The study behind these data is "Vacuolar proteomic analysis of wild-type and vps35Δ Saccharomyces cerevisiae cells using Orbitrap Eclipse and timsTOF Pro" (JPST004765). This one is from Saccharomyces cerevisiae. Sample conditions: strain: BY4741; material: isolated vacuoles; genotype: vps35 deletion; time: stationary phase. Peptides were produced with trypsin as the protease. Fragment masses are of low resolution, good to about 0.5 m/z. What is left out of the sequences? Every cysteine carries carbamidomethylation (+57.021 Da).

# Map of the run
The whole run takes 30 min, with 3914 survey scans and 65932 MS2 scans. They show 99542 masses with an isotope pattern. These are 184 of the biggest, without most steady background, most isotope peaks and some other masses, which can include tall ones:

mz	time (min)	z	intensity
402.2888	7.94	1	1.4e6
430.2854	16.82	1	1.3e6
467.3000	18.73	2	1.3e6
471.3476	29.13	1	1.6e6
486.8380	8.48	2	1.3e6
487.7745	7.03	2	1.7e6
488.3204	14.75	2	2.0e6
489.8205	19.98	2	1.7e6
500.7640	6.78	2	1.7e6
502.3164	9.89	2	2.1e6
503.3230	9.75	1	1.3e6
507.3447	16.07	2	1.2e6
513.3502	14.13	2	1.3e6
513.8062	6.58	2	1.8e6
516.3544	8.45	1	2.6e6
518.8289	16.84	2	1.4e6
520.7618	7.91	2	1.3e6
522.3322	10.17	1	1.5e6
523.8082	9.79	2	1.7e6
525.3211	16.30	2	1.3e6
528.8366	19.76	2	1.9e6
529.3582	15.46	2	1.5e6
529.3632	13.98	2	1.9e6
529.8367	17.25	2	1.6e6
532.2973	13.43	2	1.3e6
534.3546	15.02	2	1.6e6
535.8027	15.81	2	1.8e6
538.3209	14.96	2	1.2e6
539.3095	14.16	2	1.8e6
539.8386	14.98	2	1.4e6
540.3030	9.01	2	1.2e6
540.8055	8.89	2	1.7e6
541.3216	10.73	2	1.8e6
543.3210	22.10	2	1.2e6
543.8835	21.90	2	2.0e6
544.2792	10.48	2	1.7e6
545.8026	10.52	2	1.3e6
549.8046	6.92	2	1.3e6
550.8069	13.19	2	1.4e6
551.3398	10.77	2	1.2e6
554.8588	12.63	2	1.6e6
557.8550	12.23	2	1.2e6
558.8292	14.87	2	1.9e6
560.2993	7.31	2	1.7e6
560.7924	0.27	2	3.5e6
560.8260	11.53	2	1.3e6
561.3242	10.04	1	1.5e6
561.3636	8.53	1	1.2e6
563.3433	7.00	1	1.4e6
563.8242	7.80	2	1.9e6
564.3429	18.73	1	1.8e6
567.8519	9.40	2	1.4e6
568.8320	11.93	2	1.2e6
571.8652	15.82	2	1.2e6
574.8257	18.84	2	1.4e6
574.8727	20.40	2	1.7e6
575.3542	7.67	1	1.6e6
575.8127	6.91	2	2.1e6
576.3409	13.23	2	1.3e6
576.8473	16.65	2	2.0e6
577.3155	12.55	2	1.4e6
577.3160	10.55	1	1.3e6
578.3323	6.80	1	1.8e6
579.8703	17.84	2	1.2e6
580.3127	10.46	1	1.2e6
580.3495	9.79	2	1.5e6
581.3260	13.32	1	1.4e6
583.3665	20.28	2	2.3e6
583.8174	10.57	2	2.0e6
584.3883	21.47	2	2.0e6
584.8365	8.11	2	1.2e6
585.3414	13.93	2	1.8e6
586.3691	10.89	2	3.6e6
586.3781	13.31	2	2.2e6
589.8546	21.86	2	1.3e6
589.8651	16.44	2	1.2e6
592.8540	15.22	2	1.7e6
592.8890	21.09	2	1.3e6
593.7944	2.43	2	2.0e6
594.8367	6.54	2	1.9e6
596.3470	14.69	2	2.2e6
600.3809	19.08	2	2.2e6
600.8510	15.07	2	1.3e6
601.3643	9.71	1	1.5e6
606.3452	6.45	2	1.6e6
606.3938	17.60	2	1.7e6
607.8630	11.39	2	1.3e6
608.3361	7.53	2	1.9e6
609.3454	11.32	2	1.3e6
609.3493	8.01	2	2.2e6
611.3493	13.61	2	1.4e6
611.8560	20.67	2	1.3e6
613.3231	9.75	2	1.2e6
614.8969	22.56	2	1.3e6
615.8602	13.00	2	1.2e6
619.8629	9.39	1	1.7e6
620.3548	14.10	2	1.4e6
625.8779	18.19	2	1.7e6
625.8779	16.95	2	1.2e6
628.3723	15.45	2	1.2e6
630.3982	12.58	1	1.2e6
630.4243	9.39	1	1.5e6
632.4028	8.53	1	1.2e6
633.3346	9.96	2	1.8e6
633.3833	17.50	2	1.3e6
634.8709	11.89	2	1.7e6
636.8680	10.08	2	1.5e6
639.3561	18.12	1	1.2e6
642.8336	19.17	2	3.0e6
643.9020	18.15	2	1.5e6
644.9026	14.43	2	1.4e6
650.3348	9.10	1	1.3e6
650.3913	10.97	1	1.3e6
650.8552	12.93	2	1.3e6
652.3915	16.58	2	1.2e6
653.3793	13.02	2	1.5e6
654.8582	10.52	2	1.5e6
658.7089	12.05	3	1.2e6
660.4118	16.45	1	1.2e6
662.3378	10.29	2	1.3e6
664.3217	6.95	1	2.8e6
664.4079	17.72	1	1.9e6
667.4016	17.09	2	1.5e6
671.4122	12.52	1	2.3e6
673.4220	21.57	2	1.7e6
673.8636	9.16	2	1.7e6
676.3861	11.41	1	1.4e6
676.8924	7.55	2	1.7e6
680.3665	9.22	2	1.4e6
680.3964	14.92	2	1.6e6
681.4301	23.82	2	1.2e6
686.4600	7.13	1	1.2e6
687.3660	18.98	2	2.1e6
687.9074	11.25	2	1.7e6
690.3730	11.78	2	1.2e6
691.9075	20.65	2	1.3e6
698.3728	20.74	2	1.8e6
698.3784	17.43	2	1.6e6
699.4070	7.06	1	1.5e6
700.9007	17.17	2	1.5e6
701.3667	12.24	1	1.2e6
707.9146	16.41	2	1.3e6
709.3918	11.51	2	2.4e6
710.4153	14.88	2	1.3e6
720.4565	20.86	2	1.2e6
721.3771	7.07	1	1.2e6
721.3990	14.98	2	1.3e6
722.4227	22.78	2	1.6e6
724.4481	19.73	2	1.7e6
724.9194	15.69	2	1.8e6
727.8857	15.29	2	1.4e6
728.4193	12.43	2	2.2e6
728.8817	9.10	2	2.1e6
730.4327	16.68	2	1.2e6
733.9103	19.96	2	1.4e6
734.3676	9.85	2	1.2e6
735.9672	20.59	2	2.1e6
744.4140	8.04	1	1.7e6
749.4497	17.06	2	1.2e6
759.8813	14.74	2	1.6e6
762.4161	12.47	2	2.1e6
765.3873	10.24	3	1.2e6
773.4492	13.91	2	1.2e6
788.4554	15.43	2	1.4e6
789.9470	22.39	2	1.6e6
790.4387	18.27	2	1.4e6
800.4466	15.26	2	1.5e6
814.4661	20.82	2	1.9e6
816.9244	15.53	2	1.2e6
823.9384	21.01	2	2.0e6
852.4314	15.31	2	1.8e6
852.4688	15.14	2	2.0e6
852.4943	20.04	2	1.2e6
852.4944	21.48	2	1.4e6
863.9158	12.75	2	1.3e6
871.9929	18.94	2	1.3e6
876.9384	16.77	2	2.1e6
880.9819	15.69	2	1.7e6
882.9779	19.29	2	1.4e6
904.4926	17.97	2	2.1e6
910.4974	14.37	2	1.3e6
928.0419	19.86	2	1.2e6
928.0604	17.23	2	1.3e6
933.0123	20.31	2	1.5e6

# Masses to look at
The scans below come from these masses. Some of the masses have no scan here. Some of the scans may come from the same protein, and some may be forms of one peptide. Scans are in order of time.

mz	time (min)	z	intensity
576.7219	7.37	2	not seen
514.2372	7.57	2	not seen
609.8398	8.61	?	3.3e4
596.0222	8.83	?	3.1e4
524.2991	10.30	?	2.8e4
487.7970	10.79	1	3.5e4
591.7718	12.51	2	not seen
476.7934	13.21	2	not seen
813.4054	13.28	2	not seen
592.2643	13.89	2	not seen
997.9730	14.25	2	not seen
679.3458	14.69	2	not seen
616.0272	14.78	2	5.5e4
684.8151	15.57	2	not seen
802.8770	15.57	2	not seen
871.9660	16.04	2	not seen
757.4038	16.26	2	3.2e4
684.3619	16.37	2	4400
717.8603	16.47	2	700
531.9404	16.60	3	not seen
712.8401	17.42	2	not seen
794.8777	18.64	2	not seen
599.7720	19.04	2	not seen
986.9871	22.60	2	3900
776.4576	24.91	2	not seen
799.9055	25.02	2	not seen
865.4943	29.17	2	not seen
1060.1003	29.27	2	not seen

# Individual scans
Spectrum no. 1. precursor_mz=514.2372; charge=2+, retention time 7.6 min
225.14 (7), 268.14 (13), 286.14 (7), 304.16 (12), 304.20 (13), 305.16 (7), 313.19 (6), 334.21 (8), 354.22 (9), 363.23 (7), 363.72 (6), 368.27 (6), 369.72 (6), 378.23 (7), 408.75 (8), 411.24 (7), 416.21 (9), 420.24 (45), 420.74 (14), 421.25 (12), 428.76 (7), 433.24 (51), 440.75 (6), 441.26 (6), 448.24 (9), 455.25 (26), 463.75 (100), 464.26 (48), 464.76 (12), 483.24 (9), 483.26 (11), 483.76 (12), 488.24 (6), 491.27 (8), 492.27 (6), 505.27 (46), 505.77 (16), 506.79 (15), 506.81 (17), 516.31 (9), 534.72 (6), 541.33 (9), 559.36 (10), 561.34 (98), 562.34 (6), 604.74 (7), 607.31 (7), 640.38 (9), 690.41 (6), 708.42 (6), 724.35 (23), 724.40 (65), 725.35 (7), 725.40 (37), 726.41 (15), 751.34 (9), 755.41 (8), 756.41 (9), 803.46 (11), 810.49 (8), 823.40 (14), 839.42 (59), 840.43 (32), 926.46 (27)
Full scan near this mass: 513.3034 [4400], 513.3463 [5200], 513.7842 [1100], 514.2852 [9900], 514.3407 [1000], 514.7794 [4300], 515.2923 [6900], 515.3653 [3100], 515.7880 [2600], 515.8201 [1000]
Putative peptide: TSDYKEER
Estimated probability: 0.99
Fragment annotation:
433.24: y3 +EER
561.34: y4 +K
724.40: y5 +Y
839.42: y6 +D
420.24: y6++
926.46: y7 +S
463.75: y7++
416.21: y3-NH3
304.16: b3 or y2
505.27: prec-H2O++
562.34: y4 M+1
725.35: y5 M+1
840.43: y6 M+1

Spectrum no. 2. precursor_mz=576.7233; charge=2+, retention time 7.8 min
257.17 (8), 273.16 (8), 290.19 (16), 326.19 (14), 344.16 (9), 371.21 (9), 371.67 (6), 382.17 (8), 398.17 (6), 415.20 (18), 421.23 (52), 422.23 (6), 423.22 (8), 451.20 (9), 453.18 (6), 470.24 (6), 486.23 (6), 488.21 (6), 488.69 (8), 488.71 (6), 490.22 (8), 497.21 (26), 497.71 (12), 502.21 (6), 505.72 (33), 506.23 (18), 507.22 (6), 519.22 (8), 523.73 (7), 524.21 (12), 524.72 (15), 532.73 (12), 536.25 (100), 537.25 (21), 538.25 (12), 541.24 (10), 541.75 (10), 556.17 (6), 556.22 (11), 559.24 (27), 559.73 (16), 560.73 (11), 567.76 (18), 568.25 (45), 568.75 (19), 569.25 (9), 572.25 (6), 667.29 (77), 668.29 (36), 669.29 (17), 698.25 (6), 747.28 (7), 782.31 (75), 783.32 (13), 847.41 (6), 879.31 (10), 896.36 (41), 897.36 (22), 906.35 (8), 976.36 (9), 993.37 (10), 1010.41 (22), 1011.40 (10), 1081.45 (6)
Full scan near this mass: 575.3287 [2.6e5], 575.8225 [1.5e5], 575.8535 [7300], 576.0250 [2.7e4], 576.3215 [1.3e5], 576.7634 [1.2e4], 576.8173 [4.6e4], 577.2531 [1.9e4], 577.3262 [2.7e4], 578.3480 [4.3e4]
Putative peptide: AANNDMDMDR
Estimated probability: 0.99
Fragment annotation:
290.19: y2 +DR
421.23: y3 +M
536.25: y4 +D
667.29: y5 +M
782.31: y6 +D
896.36: y7 +N
1010.41: y8 +N
505.72: y8++
1081.45: y9 +A
541.24: y9++
257.17: b3 +AAN
371.21: b4 +N
486.23: b5 +D
273.16: y2-NH3
519.22: y4-NH3
879.31: y7-NH3
993.37: y8-NH3
567.76: prec-H2O++
422.23: y3 M+1
537.25: y4 M+1
668.29: y5 M+1
783.32: y6 M+1
897.36: y7 M+1
1011.40: y8 M+1

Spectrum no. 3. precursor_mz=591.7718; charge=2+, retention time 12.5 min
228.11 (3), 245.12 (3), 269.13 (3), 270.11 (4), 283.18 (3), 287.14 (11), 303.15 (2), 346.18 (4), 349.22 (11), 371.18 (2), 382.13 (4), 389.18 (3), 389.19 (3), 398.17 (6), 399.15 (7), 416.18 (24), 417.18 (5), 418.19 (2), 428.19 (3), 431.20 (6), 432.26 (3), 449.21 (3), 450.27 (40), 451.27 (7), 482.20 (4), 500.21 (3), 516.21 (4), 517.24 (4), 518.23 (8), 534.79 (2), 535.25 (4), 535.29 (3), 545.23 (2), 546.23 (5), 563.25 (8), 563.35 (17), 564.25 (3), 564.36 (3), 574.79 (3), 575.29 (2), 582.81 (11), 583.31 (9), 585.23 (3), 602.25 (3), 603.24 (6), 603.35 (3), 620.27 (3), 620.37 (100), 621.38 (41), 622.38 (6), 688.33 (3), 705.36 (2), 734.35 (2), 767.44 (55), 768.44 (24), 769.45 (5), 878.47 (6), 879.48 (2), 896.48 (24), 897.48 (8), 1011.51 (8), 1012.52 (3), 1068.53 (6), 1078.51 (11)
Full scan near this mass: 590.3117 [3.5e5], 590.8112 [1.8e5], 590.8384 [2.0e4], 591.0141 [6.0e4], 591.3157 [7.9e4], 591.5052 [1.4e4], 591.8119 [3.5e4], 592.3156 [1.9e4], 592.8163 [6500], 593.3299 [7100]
Putative peptide: NGDEFGLTSSR
Estimated probability: 0.99
Fragment annotation:
349.22: y3 +SSR
450.27: y4 +T
563.35: y5 +L
620.37: y6 +G
767.44: y7 +F
896.48: y8 +E
1011.51: y9 +D
1068.53: y10 +G
534.79: y10++
287.14: b3 +NGD
416.18: b4 +E
563.25: b5 +F
620.27: b6 +G
245.12: y2-NH3
878.47: y8-H2O
269.13: b3-H2O
270.11: b3-NH3
398.17: b4-H2O
399.15: b4-NH3
545.23: b5-H2O
602.25: b6-H2O
603.24: b6-NH3
705.36: a7
582.81: prec-H2O++
417.18: b4 M+1
451.27: y4 M+1
564.25: y5 M+1
621.38: y6 M+1
768.44: y7 M+1
897.48: y8 M+1
1012.52: y9 M+1

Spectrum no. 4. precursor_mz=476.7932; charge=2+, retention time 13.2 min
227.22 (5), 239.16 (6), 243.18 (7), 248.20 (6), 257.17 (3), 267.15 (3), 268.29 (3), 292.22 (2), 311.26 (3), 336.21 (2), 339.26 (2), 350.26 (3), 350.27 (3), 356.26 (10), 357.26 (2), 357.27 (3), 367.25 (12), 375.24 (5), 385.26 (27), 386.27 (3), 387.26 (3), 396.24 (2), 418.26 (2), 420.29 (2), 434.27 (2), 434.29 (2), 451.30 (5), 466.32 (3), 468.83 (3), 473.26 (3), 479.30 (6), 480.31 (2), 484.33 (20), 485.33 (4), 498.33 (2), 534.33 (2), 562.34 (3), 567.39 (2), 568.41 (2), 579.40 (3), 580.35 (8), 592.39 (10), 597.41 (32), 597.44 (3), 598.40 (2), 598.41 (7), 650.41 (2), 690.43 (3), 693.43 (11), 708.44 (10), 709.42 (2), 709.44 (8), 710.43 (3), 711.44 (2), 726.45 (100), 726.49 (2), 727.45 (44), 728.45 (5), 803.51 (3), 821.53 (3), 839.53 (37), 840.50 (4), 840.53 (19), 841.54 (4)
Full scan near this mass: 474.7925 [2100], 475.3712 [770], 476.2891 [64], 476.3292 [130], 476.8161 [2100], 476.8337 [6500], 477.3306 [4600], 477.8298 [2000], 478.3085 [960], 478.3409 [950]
Putative peptide: ILELVHTK
Estimated probability: 0.99
Fragment annotation:
248.20: y2 +TK
385.26: y3 +H
484.33: y4 +V
597.41: y5 +L
726.45: y6 +E
839.53: y7 +L
227.22: b2 +IL
356.26: b3 +E
568.41: b5 +LV
367.25: y3-H2O
466.32: y4-H2O
579.40: y5-H2O
580.35: y5-NH3
708.44: y6-H2O
821.53: y7-H2O
451.30: b4-H2O
357.26: b3 M+1
386.27: y3 M+1
485.33: y4 M+1
840.50: y7 M+1

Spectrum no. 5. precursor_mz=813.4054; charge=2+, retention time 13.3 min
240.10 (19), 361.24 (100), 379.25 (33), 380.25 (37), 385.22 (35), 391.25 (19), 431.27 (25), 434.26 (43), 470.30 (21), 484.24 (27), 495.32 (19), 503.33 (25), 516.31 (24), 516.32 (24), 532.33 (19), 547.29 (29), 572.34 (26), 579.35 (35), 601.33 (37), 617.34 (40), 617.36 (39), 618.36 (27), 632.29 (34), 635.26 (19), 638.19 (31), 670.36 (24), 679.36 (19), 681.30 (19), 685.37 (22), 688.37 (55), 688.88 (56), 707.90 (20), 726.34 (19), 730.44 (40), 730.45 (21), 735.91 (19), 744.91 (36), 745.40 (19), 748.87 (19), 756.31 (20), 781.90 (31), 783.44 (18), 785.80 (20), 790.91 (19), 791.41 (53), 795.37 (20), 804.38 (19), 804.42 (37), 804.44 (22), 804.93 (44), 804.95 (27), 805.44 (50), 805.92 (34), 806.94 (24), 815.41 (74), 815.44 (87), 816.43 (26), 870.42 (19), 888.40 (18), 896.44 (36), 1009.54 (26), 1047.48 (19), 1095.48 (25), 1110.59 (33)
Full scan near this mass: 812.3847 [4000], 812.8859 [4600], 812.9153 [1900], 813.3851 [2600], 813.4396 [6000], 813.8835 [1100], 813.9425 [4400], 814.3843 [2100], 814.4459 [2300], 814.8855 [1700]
Putative peptide: HIQHTIYDDLTNR
Estimated probability: 0.99
Fragment annotation:
503.33: y4
618.36: y5 +D
896.44: y7 +YD
1009.54: y8 +I
1110.59: y9 +T
688.37: y11++ +QH
744.91: y12++ +I
379.25: b3 +HIQ
516.31: b4 +H
617.34: b5 +T
730.44: b6 +I
726.34: b12++
361.24: b3-H2O
804.42: prec-H2O++

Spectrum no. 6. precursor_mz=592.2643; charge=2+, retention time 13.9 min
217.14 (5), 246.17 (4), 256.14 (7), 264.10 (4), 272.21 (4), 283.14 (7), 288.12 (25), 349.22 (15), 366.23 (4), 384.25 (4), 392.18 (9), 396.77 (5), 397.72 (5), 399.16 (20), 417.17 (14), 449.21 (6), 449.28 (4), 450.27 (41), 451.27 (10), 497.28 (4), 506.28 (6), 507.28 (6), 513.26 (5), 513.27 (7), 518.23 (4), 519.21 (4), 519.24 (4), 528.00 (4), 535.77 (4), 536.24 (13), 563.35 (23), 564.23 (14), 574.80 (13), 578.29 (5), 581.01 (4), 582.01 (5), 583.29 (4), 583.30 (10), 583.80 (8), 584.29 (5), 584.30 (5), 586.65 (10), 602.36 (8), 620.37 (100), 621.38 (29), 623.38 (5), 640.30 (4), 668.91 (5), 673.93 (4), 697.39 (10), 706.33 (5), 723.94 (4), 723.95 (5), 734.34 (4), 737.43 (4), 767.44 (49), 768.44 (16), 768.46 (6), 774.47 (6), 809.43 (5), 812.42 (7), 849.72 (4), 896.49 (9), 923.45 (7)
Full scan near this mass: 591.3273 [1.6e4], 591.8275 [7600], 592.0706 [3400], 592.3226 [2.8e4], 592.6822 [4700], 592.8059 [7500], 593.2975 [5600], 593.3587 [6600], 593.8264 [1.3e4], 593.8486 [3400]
Relative to scan 3, the neutral mass is about 0.99 Da heavier. Recurring here: that scan's y3, y4, y5, y6, y7 and y8.
Putative peptide: N[Deamidated]GDEFGLTSSR
Estimated probability: 0.99
Fragment annotation:
349.22: y3 +SSR
450.27: y4 +T
563.35: y5 +L
620.37: y6 +G
767.44: y7 +F
384.25: y7++
896.49: y8 +E
506.28: y9++ +D
288.12: b3 +N[Deamidated]GD
417.17: b4 +E
564.23: b5 +F
734.34: b7 +GL
602.36: y6-H2O
399.16: b4-H2O
536.24: a5
706.33: a7
583.30: prec-H2O++
451.27: y4 M+1
621.38: y6 M+1
768.44: y7 M+1

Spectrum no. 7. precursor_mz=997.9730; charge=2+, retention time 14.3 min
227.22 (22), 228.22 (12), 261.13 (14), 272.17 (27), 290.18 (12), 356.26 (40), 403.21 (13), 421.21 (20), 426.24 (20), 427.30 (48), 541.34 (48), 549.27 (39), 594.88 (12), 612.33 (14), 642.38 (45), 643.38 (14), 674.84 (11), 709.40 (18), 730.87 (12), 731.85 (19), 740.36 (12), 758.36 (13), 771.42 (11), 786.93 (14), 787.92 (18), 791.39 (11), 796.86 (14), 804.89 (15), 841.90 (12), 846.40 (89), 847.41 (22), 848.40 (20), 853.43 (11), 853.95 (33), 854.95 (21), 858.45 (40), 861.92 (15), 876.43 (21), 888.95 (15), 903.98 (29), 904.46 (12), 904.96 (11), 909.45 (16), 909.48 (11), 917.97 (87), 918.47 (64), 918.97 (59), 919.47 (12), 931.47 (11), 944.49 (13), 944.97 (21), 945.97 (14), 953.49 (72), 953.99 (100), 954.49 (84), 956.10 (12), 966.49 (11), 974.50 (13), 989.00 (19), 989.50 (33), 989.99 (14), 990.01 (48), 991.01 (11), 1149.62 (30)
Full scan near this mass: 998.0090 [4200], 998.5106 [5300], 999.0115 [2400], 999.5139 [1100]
Putative peptide: ILEANTTDYKPAEQMEAA
Estimated probability: 0.99
Fragment annotation:
290.18: y3 +EAA
421.21: y4 +M
549.27: y5 +Q
846.40: y8 +PAE
974.50: y9 +K
227.22: b2 +IL
356.26: b3 +E
427.30: b4 +A
541.34: b5 +N
642.38: b6 +T
858.45: b8 +TD
1149.62: b10 +YK
917.97: b16++
953.49: b17++ +A
272.17: y3-H2O
403.21: y4-H2O
989.00: prec-H2O++
643.38: b6 M+1
847.41: y8 M+1

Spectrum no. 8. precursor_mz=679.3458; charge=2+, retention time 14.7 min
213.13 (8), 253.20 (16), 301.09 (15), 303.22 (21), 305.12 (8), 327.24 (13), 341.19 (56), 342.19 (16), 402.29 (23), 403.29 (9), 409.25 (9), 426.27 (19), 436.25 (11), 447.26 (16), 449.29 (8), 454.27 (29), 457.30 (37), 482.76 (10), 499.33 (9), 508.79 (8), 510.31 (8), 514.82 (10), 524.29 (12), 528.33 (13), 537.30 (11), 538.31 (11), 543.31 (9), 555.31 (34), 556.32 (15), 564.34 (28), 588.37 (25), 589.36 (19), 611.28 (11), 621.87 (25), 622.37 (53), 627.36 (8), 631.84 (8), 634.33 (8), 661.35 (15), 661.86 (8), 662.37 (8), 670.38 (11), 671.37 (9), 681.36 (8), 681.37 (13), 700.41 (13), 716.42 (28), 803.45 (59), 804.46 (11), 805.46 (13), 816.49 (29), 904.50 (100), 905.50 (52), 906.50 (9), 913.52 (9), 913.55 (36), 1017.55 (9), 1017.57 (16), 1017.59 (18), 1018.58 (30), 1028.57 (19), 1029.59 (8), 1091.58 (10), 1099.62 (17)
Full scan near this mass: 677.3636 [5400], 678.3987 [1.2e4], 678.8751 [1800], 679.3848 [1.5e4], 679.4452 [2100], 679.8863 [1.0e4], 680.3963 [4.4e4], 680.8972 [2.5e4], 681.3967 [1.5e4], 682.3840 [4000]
Putative peptide: DPQLTSQWVQR
Estimated probability: 0.99
Fragment annotation:
303.22: y2 +QR
402.29: y3 +V
588.37: y4 +W
716.42: y5 +Q
803.45: y6 +S
904.50: y7 +T
1017.59: y8 +L
621.87: y10++ +PQ
213.13: b2 +DP
341.19: b3 +Q
454.27: b4 +L
555.31: b5 +T
436.25: b4-H2O
537.30: b5-H2O
426.27: a4
670.38: prec-H2O++
556.32: b5 M+1
804.46: y6 M+1
905.50: y7 M+1

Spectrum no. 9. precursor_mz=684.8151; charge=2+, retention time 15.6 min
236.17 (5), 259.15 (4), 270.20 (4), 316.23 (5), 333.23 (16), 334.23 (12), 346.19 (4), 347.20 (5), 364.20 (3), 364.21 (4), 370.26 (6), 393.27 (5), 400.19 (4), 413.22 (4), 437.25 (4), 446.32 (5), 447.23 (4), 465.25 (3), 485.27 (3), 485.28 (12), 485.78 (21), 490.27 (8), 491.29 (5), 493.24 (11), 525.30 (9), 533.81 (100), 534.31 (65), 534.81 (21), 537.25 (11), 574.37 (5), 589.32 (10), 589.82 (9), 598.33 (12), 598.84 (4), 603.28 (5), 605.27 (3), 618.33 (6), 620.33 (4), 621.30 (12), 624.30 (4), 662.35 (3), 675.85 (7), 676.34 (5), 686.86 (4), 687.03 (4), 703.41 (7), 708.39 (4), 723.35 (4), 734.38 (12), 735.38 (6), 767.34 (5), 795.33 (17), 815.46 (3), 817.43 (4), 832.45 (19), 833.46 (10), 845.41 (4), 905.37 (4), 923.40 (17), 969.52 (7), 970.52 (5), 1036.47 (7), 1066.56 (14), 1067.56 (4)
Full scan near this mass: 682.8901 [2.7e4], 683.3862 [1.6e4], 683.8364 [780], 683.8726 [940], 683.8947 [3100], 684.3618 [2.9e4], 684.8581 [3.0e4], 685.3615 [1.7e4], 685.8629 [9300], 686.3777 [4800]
Putative peptide: [Acetyl]-MEPHEEQIWK
Estimated probability: 0.99
Fragment annotation:
333.23: y2 +WK
446.32: y3 +I
574.37: y4 +Q
703.41: y5 +E
832.45: y6 +E
969.52: y7 +H
485.28: y7++
1066.56: y8 +P
533.81: y8++
598.33: y9++ +E
400.19: b3 +[Acetyl]-MEP
537.25: b4 +H
795.33: b6 +EE
923.40: b7 +Q
1036.47: b8 +I
316.23: y2-NH3
815.46: y6-NH3
589.32: y9-H2O++
905.37: b7-H2O
767.34: a6
675.85: prec-H2O++
833.46: y6 M+1
1067.56: y8 M+1

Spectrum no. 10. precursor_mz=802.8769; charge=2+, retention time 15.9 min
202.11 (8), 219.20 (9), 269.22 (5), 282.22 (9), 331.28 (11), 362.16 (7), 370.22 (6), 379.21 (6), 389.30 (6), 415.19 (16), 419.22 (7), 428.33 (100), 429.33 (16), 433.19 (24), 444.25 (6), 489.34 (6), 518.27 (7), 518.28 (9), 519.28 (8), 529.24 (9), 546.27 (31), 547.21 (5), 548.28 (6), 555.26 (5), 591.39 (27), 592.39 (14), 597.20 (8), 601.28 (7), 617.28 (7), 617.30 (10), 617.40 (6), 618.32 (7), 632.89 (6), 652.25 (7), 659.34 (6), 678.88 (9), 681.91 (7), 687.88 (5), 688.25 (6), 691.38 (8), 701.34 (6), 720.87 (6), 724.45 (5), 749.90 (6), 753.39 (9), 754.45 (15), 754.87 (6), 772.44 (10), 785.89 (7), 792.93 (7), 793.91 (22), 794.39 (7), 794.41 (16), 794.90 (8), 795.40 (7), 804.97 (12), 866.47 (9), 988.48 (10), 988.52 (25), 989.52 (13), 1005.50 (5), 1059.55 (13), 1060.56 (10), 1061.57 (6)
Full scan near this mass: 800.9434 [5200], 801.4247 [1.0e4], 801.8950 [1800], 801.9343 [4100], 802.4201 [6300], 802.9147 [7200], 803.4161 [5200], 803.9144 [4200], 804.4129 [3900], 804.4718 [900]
Putative peptide: ACSNLASM[Oxidation]YYPLAK
Estimated probability: 0.99
Fragment annotation:
331.28: y3 +LAK
428.33: y4 +P
591.39: y5 +Y
754.45: y6 +Y
988.52: y8 +SM[Oxidation]
1059.55: y9 +A
433.19: b4
546.27: b5 +L
617.30: b6 +A
415.19: b4-H2O
529.24: b5-NH3
518.28: a5
793.91: prec-H2O++
429.33: y4 M+1
547.21: b5 M+1
592.39: y5 M+1
989.52: y8 M+1
1060.56: y9 M+1

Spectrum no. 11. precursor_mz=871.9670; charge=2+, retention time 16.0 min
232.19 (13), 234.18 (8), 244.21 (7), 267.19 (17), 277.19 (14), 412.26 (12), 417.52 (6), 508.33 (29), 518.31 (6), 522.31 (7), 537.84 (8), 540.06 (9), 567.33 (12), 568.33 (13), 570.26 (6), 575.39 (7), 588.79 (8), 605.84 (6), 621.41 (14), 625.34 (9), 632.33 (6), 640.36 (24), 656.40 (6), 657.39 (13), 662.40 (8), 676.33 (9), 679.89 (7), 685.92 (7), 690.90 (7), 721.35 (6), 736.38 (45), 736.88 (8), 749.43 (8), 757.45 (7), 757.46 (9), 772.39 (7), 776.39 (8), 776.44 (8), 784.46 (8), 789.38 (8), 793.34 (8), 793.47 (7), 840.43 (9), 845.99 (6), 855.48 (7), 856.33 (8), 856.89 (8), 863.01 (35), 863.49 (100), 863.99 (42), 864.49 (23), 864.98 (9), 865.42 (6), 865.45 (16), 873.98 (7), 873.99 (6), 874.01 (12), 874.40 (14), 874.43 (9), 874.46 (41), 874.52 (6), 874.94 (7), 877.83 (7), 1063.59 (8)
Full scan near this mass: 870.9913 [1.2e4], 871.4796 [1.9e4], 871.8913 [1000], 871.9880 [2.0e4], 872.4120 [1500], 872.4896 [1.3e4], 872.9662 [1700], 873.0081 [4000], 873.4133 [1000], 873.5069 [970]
Putative peptide: QTSLHSLNTVSEVLSK
Estimated probability: 0.90
Fragment annotation:
234.18: y2 +SK
575.39: y5 +EVL
662.40: y6 +S
588.79: y11++
657.39: y12++ +H
757.46: y14++ +SL
567.33: b5
412.26: b4-H2O
749.43: b7-H2O
1063.59: b10-H2O
863.01: prec-H2O++

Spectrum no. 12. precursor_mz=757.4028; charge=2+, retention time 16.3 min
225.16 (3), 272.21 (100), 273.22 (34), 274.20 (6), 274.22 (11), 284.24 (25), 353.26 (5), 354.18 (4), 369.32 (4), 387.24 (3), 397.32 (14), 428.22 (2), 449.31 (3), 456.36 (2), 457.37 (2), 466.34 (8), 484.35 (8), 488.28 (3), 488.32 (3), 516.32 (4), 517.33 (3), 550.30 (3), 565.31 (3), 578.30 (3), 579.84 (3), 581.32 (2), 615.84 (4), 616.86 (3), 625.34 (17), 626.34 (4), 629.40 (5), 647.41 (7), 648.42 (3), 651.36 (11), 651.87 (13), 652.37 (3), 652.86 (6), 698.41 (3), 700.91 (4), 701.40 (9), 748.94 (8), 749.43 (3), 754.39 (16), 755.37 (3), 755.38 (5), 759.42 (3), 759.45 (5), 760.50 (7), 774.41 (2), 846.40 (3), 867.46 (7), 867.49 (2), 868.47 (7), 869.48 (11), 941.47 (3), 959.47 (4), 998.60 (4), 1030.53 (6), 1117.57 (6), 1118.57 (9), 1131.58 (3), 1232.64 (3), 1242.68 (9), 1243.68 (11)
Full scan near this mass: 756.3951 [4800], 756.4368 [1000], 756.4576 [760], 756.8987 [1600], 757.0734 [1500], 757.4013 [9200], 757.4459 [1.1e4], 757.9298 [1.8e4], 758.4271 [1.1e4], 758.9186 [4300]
Putative peptide: IVALSYIEHTDPR
Estimated probability: 0.99
Fragment annotation:
272.21: y2 +PR
387.24: y3 +D
488.32: y4 +T
625.34: y5 +H
754.39: y6 +E
867.46: y7 +I
1030.53: y8 +Y
1117.57: y9 +S
615.84: y10++ +L
651.36: y11++ +A
700.91: y12++ +V
284.24: b3 +IVA
397.32: b4 +L
484.35: b5 +S
647.41: b6 +Y
760.50: b7 +I
1242.68: b11
466.34: b5-H2O
629.40: b6-H2O
456.36: a5
998.60: a9
626.34: y5 M+1
648.42: b6 M+1
755.37: y6 M+1

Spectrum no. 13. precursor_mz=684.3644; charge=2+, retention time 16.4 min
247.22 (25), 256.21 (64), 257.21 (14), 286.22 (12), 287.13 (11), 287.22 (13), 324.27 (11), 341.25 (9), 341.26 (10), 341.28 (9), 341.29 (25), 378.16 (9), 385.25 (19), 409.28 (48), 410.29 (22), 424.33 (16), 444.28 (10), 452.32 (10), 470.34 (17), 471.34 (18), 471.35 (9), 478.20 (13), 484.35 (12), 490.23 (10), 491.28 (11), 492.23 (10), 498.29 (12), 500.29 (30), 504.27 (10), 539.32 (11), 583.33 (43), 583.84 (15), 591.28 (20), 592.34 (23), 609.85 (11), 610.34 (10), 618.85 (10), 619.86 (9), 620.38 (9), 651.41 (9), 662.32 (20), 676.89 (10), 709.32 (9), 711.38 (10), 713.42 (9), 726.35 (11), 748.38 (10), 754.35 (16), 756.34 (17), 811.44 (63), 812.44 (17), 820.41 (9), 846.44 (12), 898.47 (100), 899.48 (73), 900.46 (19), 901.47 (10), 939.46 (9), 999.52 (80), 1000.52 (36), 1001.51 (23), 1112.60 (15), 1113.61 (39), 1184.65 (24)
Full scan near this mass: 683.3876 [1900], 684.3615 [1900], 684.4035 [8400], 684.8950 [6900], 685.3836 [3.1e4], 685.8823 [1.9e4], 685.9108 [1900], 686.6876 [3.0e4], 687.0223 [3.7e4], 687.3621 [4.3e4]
Putative peptide: LAALTSCEIYVK
Estimated probability: 0.99
Fragment annotation:
409.28: y3 +YVK
651.41: y5 +EI
811.44: y6 +C
898.47: y7 +S
999.52: y8 +T
500.29: y8++
1112.60: y9 +L
592.34: y10++ +A
256.21: b3 +LAA
470.34: b5 +LT
846.44: b8 +SCE
504.27: y4-H2O
583.33: y10-H2O++
452.32: b5-H2O
539.32: b6-H2O
341.29: a4
812.44: y6 M+1
899.48: y7 M+1
1000.52: y8 M+1

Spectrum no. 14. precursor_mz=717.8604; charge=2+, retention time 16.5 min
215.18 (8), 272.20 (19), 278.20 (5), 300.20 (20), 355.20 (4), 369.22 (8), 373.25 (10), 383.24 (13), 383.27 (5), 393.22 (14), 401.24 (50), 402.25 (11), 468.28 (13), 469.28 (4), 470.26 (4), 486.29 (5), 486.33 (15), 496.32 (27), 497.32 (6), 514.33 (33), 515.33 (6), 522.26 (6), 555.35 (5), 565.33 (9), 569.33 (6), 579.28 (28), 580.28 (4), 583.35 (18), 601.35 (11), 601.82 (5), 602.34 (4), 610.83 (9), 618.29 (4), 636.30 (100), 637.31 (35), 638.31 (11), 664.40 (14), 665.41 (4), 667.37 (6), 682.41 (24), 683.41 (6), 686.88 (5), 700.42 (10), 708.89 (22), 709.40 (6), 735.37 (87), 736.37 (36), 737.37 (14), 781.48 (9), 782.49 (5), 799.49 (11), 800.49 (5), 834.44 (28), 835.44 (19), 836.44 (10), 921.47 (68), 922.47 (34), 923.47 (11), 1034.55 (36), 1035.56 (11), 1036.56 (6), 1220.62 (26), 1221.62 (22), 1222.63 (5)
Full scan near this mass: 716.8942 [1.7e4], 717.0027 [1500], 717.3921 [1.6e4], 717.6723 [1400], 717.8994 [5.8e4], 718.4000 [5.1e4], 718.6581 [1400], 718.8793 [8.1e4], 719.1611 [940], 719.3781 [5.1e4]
Putative peptide: TIGELSVVGGEDMK
Estimated probability: 0.99
Fragment annotation:
278.20: y2 +MK
393.22: y3 +D
522.26: y4 +E
579.28: y5 +G
636.30: y6 +G
735.37: y7 +V
834.44: y8 +V
921.47: y9 +S
1034.55: y10 +L
1220.62: y12 +GE
610.83: y12++
667.37: y13++ +I
215.18: b2 +TI
272.20: b3 +G
401.24: b4 +E
514.33: b5 +L
601.35: b6 +S
700.42: b7 +V
799.49: b8 +V
618.29: y6-H2O
601.82: y12-H2O++
383.24: b4-H2O
496.32: b5-H2O
583.35: b6-H2O
682.41: b7-H2O
781.48: b8-H2O
373.25: a4
486.33: a5
708.89: prec-H2O++
402.25: b4 M+1
515.33: b5 M+1
580.28: y5 M+1
637.31: y6 M+1
736.37: y7 M+1
800.49: b8 M+1
835.44: y8 M+1
922.47: y9 M+1
1035.56: y10 M+1
1221.62: y12 M+1

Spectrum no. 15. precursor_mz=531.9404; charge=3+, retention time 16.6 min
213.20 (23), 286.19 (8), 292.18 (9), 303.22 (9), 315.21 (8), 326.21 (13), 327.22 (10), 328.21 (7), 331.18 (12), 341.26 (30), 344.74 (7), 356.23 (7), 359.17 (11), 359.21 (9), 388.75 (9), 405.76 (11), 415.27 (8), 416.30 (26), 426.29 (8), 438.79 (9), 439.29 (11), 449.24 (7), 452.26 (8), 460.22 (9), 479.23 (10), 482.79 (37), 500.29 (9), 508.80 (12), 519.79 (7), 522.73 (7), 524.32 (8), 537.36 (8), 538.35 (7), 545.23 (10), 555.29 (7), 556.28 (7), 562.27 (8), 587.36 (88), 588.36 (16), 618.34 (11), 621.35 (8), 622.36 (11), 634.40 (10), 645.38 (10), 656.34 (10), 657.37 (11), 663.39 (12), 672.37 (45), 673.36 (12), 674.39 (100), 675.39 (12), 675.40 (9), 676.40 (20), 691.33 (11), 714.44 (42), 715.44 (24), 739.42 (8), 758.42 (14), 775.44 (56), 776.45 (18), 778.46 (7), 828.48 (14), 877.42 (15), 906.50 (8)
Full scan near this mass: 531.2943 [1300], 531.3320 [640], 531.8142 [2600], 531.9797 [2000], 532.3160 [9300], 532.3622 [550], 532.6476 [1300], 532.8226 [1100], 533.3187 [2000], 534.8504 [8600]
Putative peptide: IVQMAEFTSGNLQR
Estimated probability: 0.99
Fragment annotation:
303.22: y2 +QR
416.30: y3 +L
587.36: y5 +GN
674.39: y6 +S
775.44: y7 +T
562.27: y10++ +AEF
691.33: y12++ +QM
213.20: b2 +IV
341.26: b3 +Q
672.37: b6 +MAE
286.19: y2-NH3
656.34: y6-H2O
657.37: y6-NH3
758.42: y7-NH3
588.36: y5 M+1
673.36: b6 M+1
675.39: y6 M+1
776.45: y7 M+1

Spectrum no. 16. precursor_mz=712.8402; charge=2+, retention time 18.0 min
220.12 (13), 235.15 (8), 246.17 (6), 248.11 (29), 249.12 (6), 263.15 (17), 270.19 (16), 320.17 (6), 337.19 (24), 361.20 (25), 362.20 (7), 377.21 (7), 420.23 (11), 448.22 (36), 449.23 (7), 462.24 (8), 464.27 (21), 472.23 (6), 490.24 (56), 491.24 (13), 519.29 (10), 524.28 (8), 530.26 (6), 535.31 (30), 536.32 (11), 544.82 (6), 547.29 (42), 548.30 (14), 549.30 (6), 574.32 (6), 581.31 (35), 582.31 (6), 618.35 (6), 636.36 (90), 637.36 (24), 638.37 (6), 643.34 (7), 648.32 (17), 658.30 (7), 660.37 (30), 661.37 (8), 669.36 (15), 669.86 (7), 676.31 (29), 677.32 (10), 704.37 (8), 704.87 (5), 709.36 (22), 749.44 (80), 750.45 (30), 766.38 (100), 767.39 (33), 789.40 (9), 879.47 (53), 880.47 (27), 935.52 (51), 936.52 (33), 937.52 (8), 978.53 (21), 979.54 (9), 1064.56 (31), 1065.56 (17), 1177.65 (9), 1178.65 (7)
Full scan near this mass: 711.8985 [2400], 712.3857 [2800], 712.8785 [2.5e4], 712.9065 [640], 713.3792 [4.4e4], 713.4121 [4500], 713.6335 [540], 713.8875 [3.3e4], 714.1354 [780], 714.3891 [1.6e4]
Putative peptide: SCLEWLTASTEK
Estimated probability: 0.99
Fragment annotation:
377.21: y3 +TEK
464.27: y4 +S
535.31: y5 +A
636.36: y6 +T
749.44: y7 +L
935.52: y8 +W
1064.56: y9 +E
1177.65: y10 +L
669.36: y11++ +C
248.11: b2 +SC
361.20: b3 +L
490.24: b4 +E
676.31: b5 +W
789.40: b6 +L
618.35: y6-H2O
472.23: b4-H2O
658.30: b5-H2O
220.12: a2
462.24: a4
648.32: a5
362.20: b3 M+1
491.24: b4 M+1
536.32: y5 M+1
637.36: y6 M+1
677.32: b5 M+1
750.45: y7 M+1
936.52: y8 M+1
1065.56: y9 M+1
1178.65: y10 M+1

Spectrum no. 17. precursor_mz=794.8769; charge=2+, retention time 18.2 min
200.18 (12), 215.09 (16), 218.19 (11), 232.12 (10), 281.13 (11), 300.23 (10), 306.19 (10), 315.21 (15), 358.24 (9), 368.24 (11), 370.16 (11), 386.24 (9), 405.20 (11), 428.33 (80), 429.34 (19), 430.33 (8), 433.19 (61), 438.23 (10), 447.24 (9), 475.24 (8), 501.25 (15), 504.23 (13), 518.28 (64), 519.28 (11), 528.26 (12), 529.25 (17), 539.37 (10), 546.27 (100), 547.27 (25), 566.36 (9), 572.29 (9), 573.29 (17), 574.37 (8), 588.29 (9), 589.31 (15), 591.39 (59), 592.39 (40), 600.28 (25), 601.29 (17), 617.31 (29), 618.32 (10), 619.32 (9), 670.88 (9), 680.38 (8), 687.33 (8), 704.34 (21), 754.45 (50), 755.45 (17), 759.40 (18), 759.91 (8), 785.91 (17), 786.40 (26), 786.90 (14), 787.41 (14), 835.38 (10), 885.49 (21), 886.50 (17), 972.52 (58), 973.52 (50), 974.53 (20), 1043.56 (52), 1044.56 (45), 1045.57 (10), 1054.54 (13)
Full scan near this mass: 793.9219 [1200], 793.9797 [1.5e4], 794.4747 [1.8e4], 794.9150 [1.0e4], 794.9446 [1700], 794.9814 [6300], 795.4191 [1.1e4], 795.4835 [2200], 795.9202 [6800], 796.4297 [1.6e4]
Compared with scan 10, this peptide measures about 16.00 Da lighter. The peaks in common include scan 10's b4, b5, b6, y4, y5 and y6. Shifted by that mass: scan 10's y8 to 972.52, y9 to 1043.56.
Putative peptide: ACSNLASMYYPLAK
Estimated probability: 0.99
Fragment annotation:
218.19: y2 +AK
428.33: y4 +PL
591.39: y5 +Y
754.45: y6 +Y
885.49: y7 +M
972.52: y8 +S
1043.56: y9 +A
759.40: y13++
232.12: b2 +AC
433.19: b4 +SN
546.27: b5 +L
617.31: b6 +A
704.34: b7 +S
835.38: b8 +M
200.18: y2-H2O
528.26: b5-H2O
529.25: b5-NH3
600.28: b6-NH3
687.33: b7-NH3
405.20: a4
518.28: a5
589.31: a6
785.91: prec-H2O++
429.34: y4 M+1
547.27: b5 M+1
618.32: b6 M+1
755.45: y6 M+1

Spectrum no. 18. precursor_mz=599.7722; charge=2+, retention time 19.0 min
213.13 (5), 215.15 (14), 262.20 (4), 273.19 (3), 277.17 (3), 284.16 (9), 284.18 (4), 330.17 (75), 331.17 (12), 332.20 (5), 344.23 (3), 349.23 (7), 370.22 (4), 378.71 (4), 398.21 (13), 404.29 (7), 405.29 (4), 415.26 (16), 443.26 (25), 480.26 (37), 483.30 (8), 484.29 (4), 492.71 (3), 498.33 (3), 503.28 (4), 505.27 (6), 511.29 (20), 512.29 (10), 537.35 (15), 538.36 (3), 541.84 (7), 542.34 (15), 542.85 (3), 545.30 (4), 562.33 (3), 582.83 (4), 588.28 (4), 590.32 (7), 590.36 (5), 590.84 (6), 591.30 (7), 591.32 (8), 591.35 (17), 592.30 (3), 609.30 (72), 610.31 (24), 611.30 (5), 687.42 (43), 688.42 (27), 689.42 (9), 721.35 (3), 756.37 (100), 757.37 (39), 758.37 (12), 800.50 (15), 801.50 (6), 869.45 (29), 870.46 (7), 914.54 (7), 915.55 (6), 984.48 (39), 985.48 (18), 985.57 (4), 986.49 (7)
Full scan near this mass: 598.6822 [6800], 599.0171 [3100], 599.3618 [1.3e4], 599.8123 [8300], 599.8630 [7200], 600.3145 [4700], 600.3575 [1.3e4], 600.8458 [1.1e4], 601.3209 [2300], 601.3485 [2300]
Putative peptide: DVDLFEMSSR
Estimated probability: 0.99
Fragment annotation:
262.20: y2 +SR
349.23: y3 +S
480.26: y4 +M
609.30: y5 +E
756.37: y6 +F
378.71: y6++
869.45: y7 +L
984.48: y8 +D
492.71: y8++
542.34: y9++ +V
215.15: b2 +DV
330.17: b3 +D
443.26: b4 +L
590.32: b5 +F
415.26: a4
562.33: a5
590.84: prec-H2O++
610.31: y5 M+1
757.37: y6 M+1
870.46: y7 M+1
985.48: y8 M+1

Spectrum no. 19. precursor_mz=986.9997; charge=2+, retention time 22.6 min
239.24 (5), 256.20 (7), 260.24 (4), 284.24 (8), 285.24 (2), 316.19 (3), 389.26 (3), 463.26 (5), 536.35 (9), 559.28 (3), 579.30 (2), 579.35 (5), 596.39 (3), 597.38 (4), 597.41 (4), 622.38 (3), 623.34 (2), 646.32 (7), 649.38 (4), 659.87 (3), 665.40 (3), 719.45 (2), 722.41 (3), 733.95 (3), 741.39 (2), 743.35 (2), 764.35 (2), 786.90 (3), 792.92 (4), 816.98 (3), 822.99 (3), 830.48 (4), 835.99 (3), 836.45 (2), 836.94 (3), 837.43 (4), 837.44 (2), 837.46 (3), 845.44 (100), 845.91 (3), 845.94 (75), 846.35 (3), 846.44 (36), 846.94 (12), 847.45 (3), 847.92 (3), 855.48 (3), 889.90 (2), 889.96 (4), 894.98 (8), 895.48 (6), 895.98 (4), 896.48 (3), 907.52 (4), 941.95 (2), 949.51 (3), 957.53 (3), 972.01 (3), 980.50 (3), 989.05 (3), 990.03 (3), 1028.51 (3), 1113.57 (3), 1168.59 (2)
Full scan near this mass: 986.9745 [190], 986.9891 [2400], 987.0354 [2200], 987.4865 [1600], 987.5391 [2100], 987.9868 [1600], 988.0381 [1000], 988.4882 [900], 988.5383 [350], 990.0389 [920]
Putative peptide: LAVPGGTYTSDFVEFEIK
Estimated probability: 0.99
Fragment annotation:
260.24: y2 +IK
389.26: y3 +E
536.35: y4 +F
665.40: y5 +E
764.35: y6 +V
1113.57: y9 +SDF
845.44: y15++
894.98: y16++ +V
284.24: b3 +LAV
596.39: b7
741.39: b8-H2O
256.20: a3

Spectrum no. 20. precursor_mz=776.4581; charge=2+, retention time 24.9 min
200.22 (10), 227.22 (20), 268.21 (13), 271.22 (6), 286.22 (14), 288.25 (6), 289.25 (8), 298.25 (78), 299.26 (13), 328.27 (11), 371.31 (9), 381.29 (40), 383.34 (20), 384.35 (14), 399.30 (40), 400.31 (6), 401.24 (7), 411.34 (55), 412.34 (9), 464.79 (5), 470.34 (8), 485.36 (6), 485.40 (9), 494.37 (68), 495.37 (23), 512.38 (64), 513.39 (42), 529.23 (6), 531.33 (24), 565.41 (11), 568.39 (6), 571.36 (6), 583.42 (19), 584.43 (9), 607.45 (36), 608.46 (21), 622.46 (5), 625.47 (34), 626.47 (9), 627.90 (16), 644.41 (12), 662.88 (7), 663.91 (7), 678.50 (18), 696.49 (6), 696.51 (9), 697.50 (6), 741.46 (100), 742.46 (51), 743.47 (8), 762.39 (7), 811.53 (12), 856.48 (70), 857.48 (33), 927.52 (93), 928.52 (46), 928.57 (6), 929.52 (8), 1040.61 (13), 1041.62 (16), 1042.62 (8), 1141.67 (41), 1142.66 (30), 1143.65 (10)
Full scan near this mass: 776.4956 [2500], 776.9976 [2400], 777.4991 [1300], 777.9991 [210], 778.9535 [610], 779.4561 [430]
Putative peptide: LLAITIADPLQDIR
Estimated probability: 0.99
Fragment annotation:
288.25: y2 +IR
531.33: y4 +QD
644.41: y5 +L
741.46: y6 +P
856.48: y7 +D
927.52: y8 +A
1040.61: y9 +I
1141.67: y10 +T
571.36: y10++
627.90: y11++ +I
227.22: b2 +LL
298.25: b3 +A
411.34: b4 +I
512.38: b5 +T
625.47: b6 +I
696.51: b7 +A
811.53: b8 +D
271.22: y2-NH3
494.37: b5-H2O
607.45: b6-H2O
678.50: b7-H2O
383.34: a4
412.34: b4 M+1
495.37: b5-H2O M+1
626.47: b6 M+1
742.46: y6 M+1
857.48: y7 M+1
928.52: y8 M+1
1142.66: y10 M+1

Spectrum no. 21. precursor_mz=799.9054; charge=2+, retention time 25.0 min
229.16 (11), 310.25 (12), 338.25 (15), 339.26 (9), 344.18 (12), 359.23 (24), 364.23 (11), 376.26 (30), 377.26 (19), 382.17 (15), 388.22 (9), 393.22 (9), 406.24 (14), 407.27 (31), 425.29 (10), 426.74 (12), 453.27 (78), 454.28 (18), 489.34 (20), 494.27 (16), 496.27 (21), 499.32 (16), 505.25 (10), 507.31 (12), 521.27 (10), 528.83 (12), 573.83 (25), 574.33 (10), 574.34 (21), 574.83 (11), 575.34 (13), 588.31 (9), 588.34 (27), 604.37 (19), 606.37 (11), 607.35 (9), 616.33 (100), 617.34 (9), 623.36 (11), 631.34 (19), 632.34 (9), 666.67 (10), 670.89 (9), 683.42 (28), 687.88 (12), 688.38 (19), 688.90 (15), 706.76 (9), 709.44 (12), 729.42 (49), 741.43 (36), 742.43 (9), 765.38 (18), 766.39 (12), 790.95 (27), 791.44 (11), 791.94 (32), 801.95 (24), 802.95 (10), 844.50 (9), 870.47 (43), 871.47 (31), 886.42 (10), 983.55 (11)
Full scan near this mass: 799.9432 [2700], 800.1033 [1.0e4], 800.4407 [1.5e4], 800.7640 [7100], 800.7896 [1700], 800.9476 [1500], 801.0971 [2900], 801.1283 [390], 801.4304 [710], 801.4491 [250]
Putative peptide: [Gln->pyro-Glu]-QILDYIEHDLQTK
Estimated probability: 0.99
Fragment annotation:
376.26: y3 +QTK
489.34: y4 +L
604.37: y5 +D
741.43: y6 +H
870.47: y7 +E
983.55: y8 +I
573.83: y9++ +Y
631.34: y10++ +D
687.88: y11++ +L
338.25: b3 +[Gln->pyro-Glu]-QIL
453.27: b4 +D
616.33: b5 +Y
729.42: b6 +I
359.23: y3-NH3
310.25: a3
425.29: a4
588.34: a5
790.95: prec-H2O++
454.28: b4 M+1
617.34: b5 M+1
742.43: y6 M+1
871.47: y7 M+1

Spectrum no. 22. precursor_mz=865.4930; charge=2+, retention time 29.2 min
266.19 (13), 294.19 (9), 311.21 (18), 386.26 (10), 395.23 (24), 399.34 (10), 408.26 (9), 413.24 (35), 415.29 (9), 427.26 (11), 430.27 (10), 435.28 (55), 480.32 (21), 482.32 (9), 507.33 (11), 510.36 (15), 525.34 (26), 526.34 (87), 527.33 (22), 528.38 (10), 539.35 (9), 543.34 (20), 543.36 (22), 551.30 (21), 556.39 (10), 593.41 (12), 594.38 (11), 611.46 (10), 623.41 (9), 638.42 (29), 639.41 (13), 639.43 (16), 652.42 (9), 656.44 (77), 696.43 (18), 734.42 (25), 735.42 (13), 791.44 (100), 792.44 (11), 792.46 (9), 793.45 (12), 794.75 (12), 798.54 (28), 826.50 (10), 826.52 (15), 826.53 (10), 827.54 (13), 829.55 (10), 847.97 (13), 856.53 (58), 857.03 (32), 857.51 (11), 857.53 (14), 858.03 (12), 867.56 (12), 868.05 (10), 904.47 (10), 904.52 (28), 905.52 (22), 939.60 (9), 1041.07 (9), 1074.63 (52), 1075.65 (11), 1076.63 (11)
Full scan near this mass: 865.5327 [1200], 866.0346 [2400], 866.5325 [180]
Putative peptide: QTVTLIGILGAIDPYR
Estimated probability: 0.90
Fragment annotation:
435.28: y3 +PYR
734.42: y6 +AID
791.44: y7 +G
904.52: y8 +L
1074.63: y10 +GI
430.27: b4
543.36: b5 +L
656.44: b6 +I
826.52: b8 +GI
939.60: b9 +L
311.21: b3-H2O
413.24: b4-NH3
525.34: b5-H2O
526.34: b5-NH3
638.42: b6-H2O
696.43: b7-NH3
856.53: prec-H2O++
527.33: b5-NH3 M+1
735.42: y6 M+1
792.44: y7 M+1
1075.65: y10 M+1

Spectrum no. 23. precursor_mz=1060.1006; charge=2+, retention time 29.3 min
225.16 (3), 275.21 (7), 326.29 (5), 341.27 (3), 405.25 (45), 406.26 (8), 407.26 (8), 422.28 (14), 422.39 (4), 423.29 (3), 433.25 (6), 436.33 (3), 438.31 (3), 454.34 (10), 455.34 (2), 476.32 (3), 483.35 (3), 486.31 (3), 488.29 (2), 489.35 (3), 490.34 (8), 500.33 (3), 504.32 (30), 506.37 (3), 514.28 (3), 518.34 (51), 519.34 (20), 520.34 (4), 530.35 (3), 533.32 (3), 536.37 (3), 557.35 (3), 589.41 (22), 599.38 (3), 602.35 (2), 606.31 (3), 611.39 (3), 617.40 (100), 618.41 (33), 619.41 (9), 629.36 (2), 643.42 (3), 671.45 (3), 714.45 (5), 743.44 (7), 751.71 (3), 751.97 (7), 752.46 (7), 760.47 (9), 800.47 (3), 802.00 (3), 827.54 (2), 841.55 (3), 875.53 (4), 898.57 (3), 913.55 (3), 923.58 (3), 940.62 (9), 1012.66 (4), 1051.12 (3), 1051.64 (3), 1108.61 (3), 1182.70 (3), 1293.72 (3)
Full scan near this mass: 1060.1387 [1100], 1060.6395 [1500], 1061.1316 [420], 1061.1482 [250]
Putative peptide: IYQIVPLLASFNPQLFAGK
Estimated probability: 0.99
Fragment annotation:
275.21: y3 +AGK
422.28: y4 +F
760.47: y7 +PQL
1108.61: y10 +SFN
751.97: y14++
405.25: b3 +IYQ
518.34: b4 +I
617.40: b5 +V
714.45: b6 +P
827.54: b7 +L
940.62: b8 +L
500.33: b4-H2O
599.38: b5-H2O
923.58: b8-NH3
490.34: a4
589.41: a5
1051.12: prec-H2O++
406.26: b3 M+1
519.34: b4 M+1
618.41: b5 M+1

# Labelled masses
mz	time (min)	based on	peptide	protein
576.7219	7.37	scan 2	AANNDMDMDR	TOR1
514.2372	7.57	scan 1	TSDYKEER	TOR1
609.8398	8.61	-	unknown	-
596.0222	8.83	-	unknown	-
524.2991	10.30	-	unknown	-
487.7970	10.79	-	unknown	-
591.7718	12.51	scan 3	NGDEFGLTSSR	TOR1
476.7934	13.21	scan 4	ILELVHTK	TOR1
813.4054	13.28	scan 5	HIQHTIYDDLTNR	TOR1
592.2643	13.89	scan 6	N[Deamidated]GDEFGLTSSR	TOR1
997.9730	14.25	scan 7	ILEANTTDYKPAEQMEAA	TOR1
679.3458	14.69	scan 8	DPQLTSQWVQR	TOR1
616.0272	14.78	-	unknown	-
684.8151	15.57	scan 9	[Acetyl]-MEPHEEQIWK	TOR1
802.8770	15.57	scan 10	ACSNLASM[Oxidation]YYPLAK	TOR1
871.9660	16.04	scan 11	QTSLHSLNTVSEVLSK	TOR1
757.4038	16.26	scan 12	IVALSYIEHTDPR	TOR1
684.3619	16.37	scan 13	LAALTSCEIYVK	TOR1
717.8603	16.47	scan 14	TIGELSVVGGEDMK	TOR1
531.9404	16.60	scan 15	IVQMAEFTSGNLQR	TOR1
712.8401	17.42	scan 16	SCLEWLTASTEK	TOR1
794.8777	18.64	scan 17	ACSNLASMYYPLAK	TOR1
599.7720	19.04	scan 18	DVDLFEMSSR	TOR1
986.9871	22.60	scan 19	LAVPGGTYTSDFVEFEIK	TOR1
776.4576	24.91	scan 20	LLAITIADPLQDIR	TOR1
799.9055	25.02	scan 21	[Gln->pyro-Glu]-QILDYIEHDLQTK	TOR1
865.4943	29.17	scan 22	QTVTLIGILGAIDPYR	TOR1
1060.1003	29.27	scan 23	IYQIVPLLASFNPQLFAGK	TOR1

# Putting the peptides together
- Scans 1, 2, 3, 4, 5, 6, 7, 8, 9, 10, 11, 12, 13, 14, 15, 16, 17, 18, 19, 20, 21, 22 and 23: 21 peptides of Serine/threonine-protein kinase TOR1 (TOR1, P35169). These scans cover residues 1-10, 16-25, 46-56, 82-89, 123-130, 188-217, 288-298, 359-377, 429-441, 587-599, 603-614, 620-649, 774-787, 856-871, 1079-1092, 1104-1113, 1164-1176, 1187-1204 and 1255-1268 of its 2470 residues.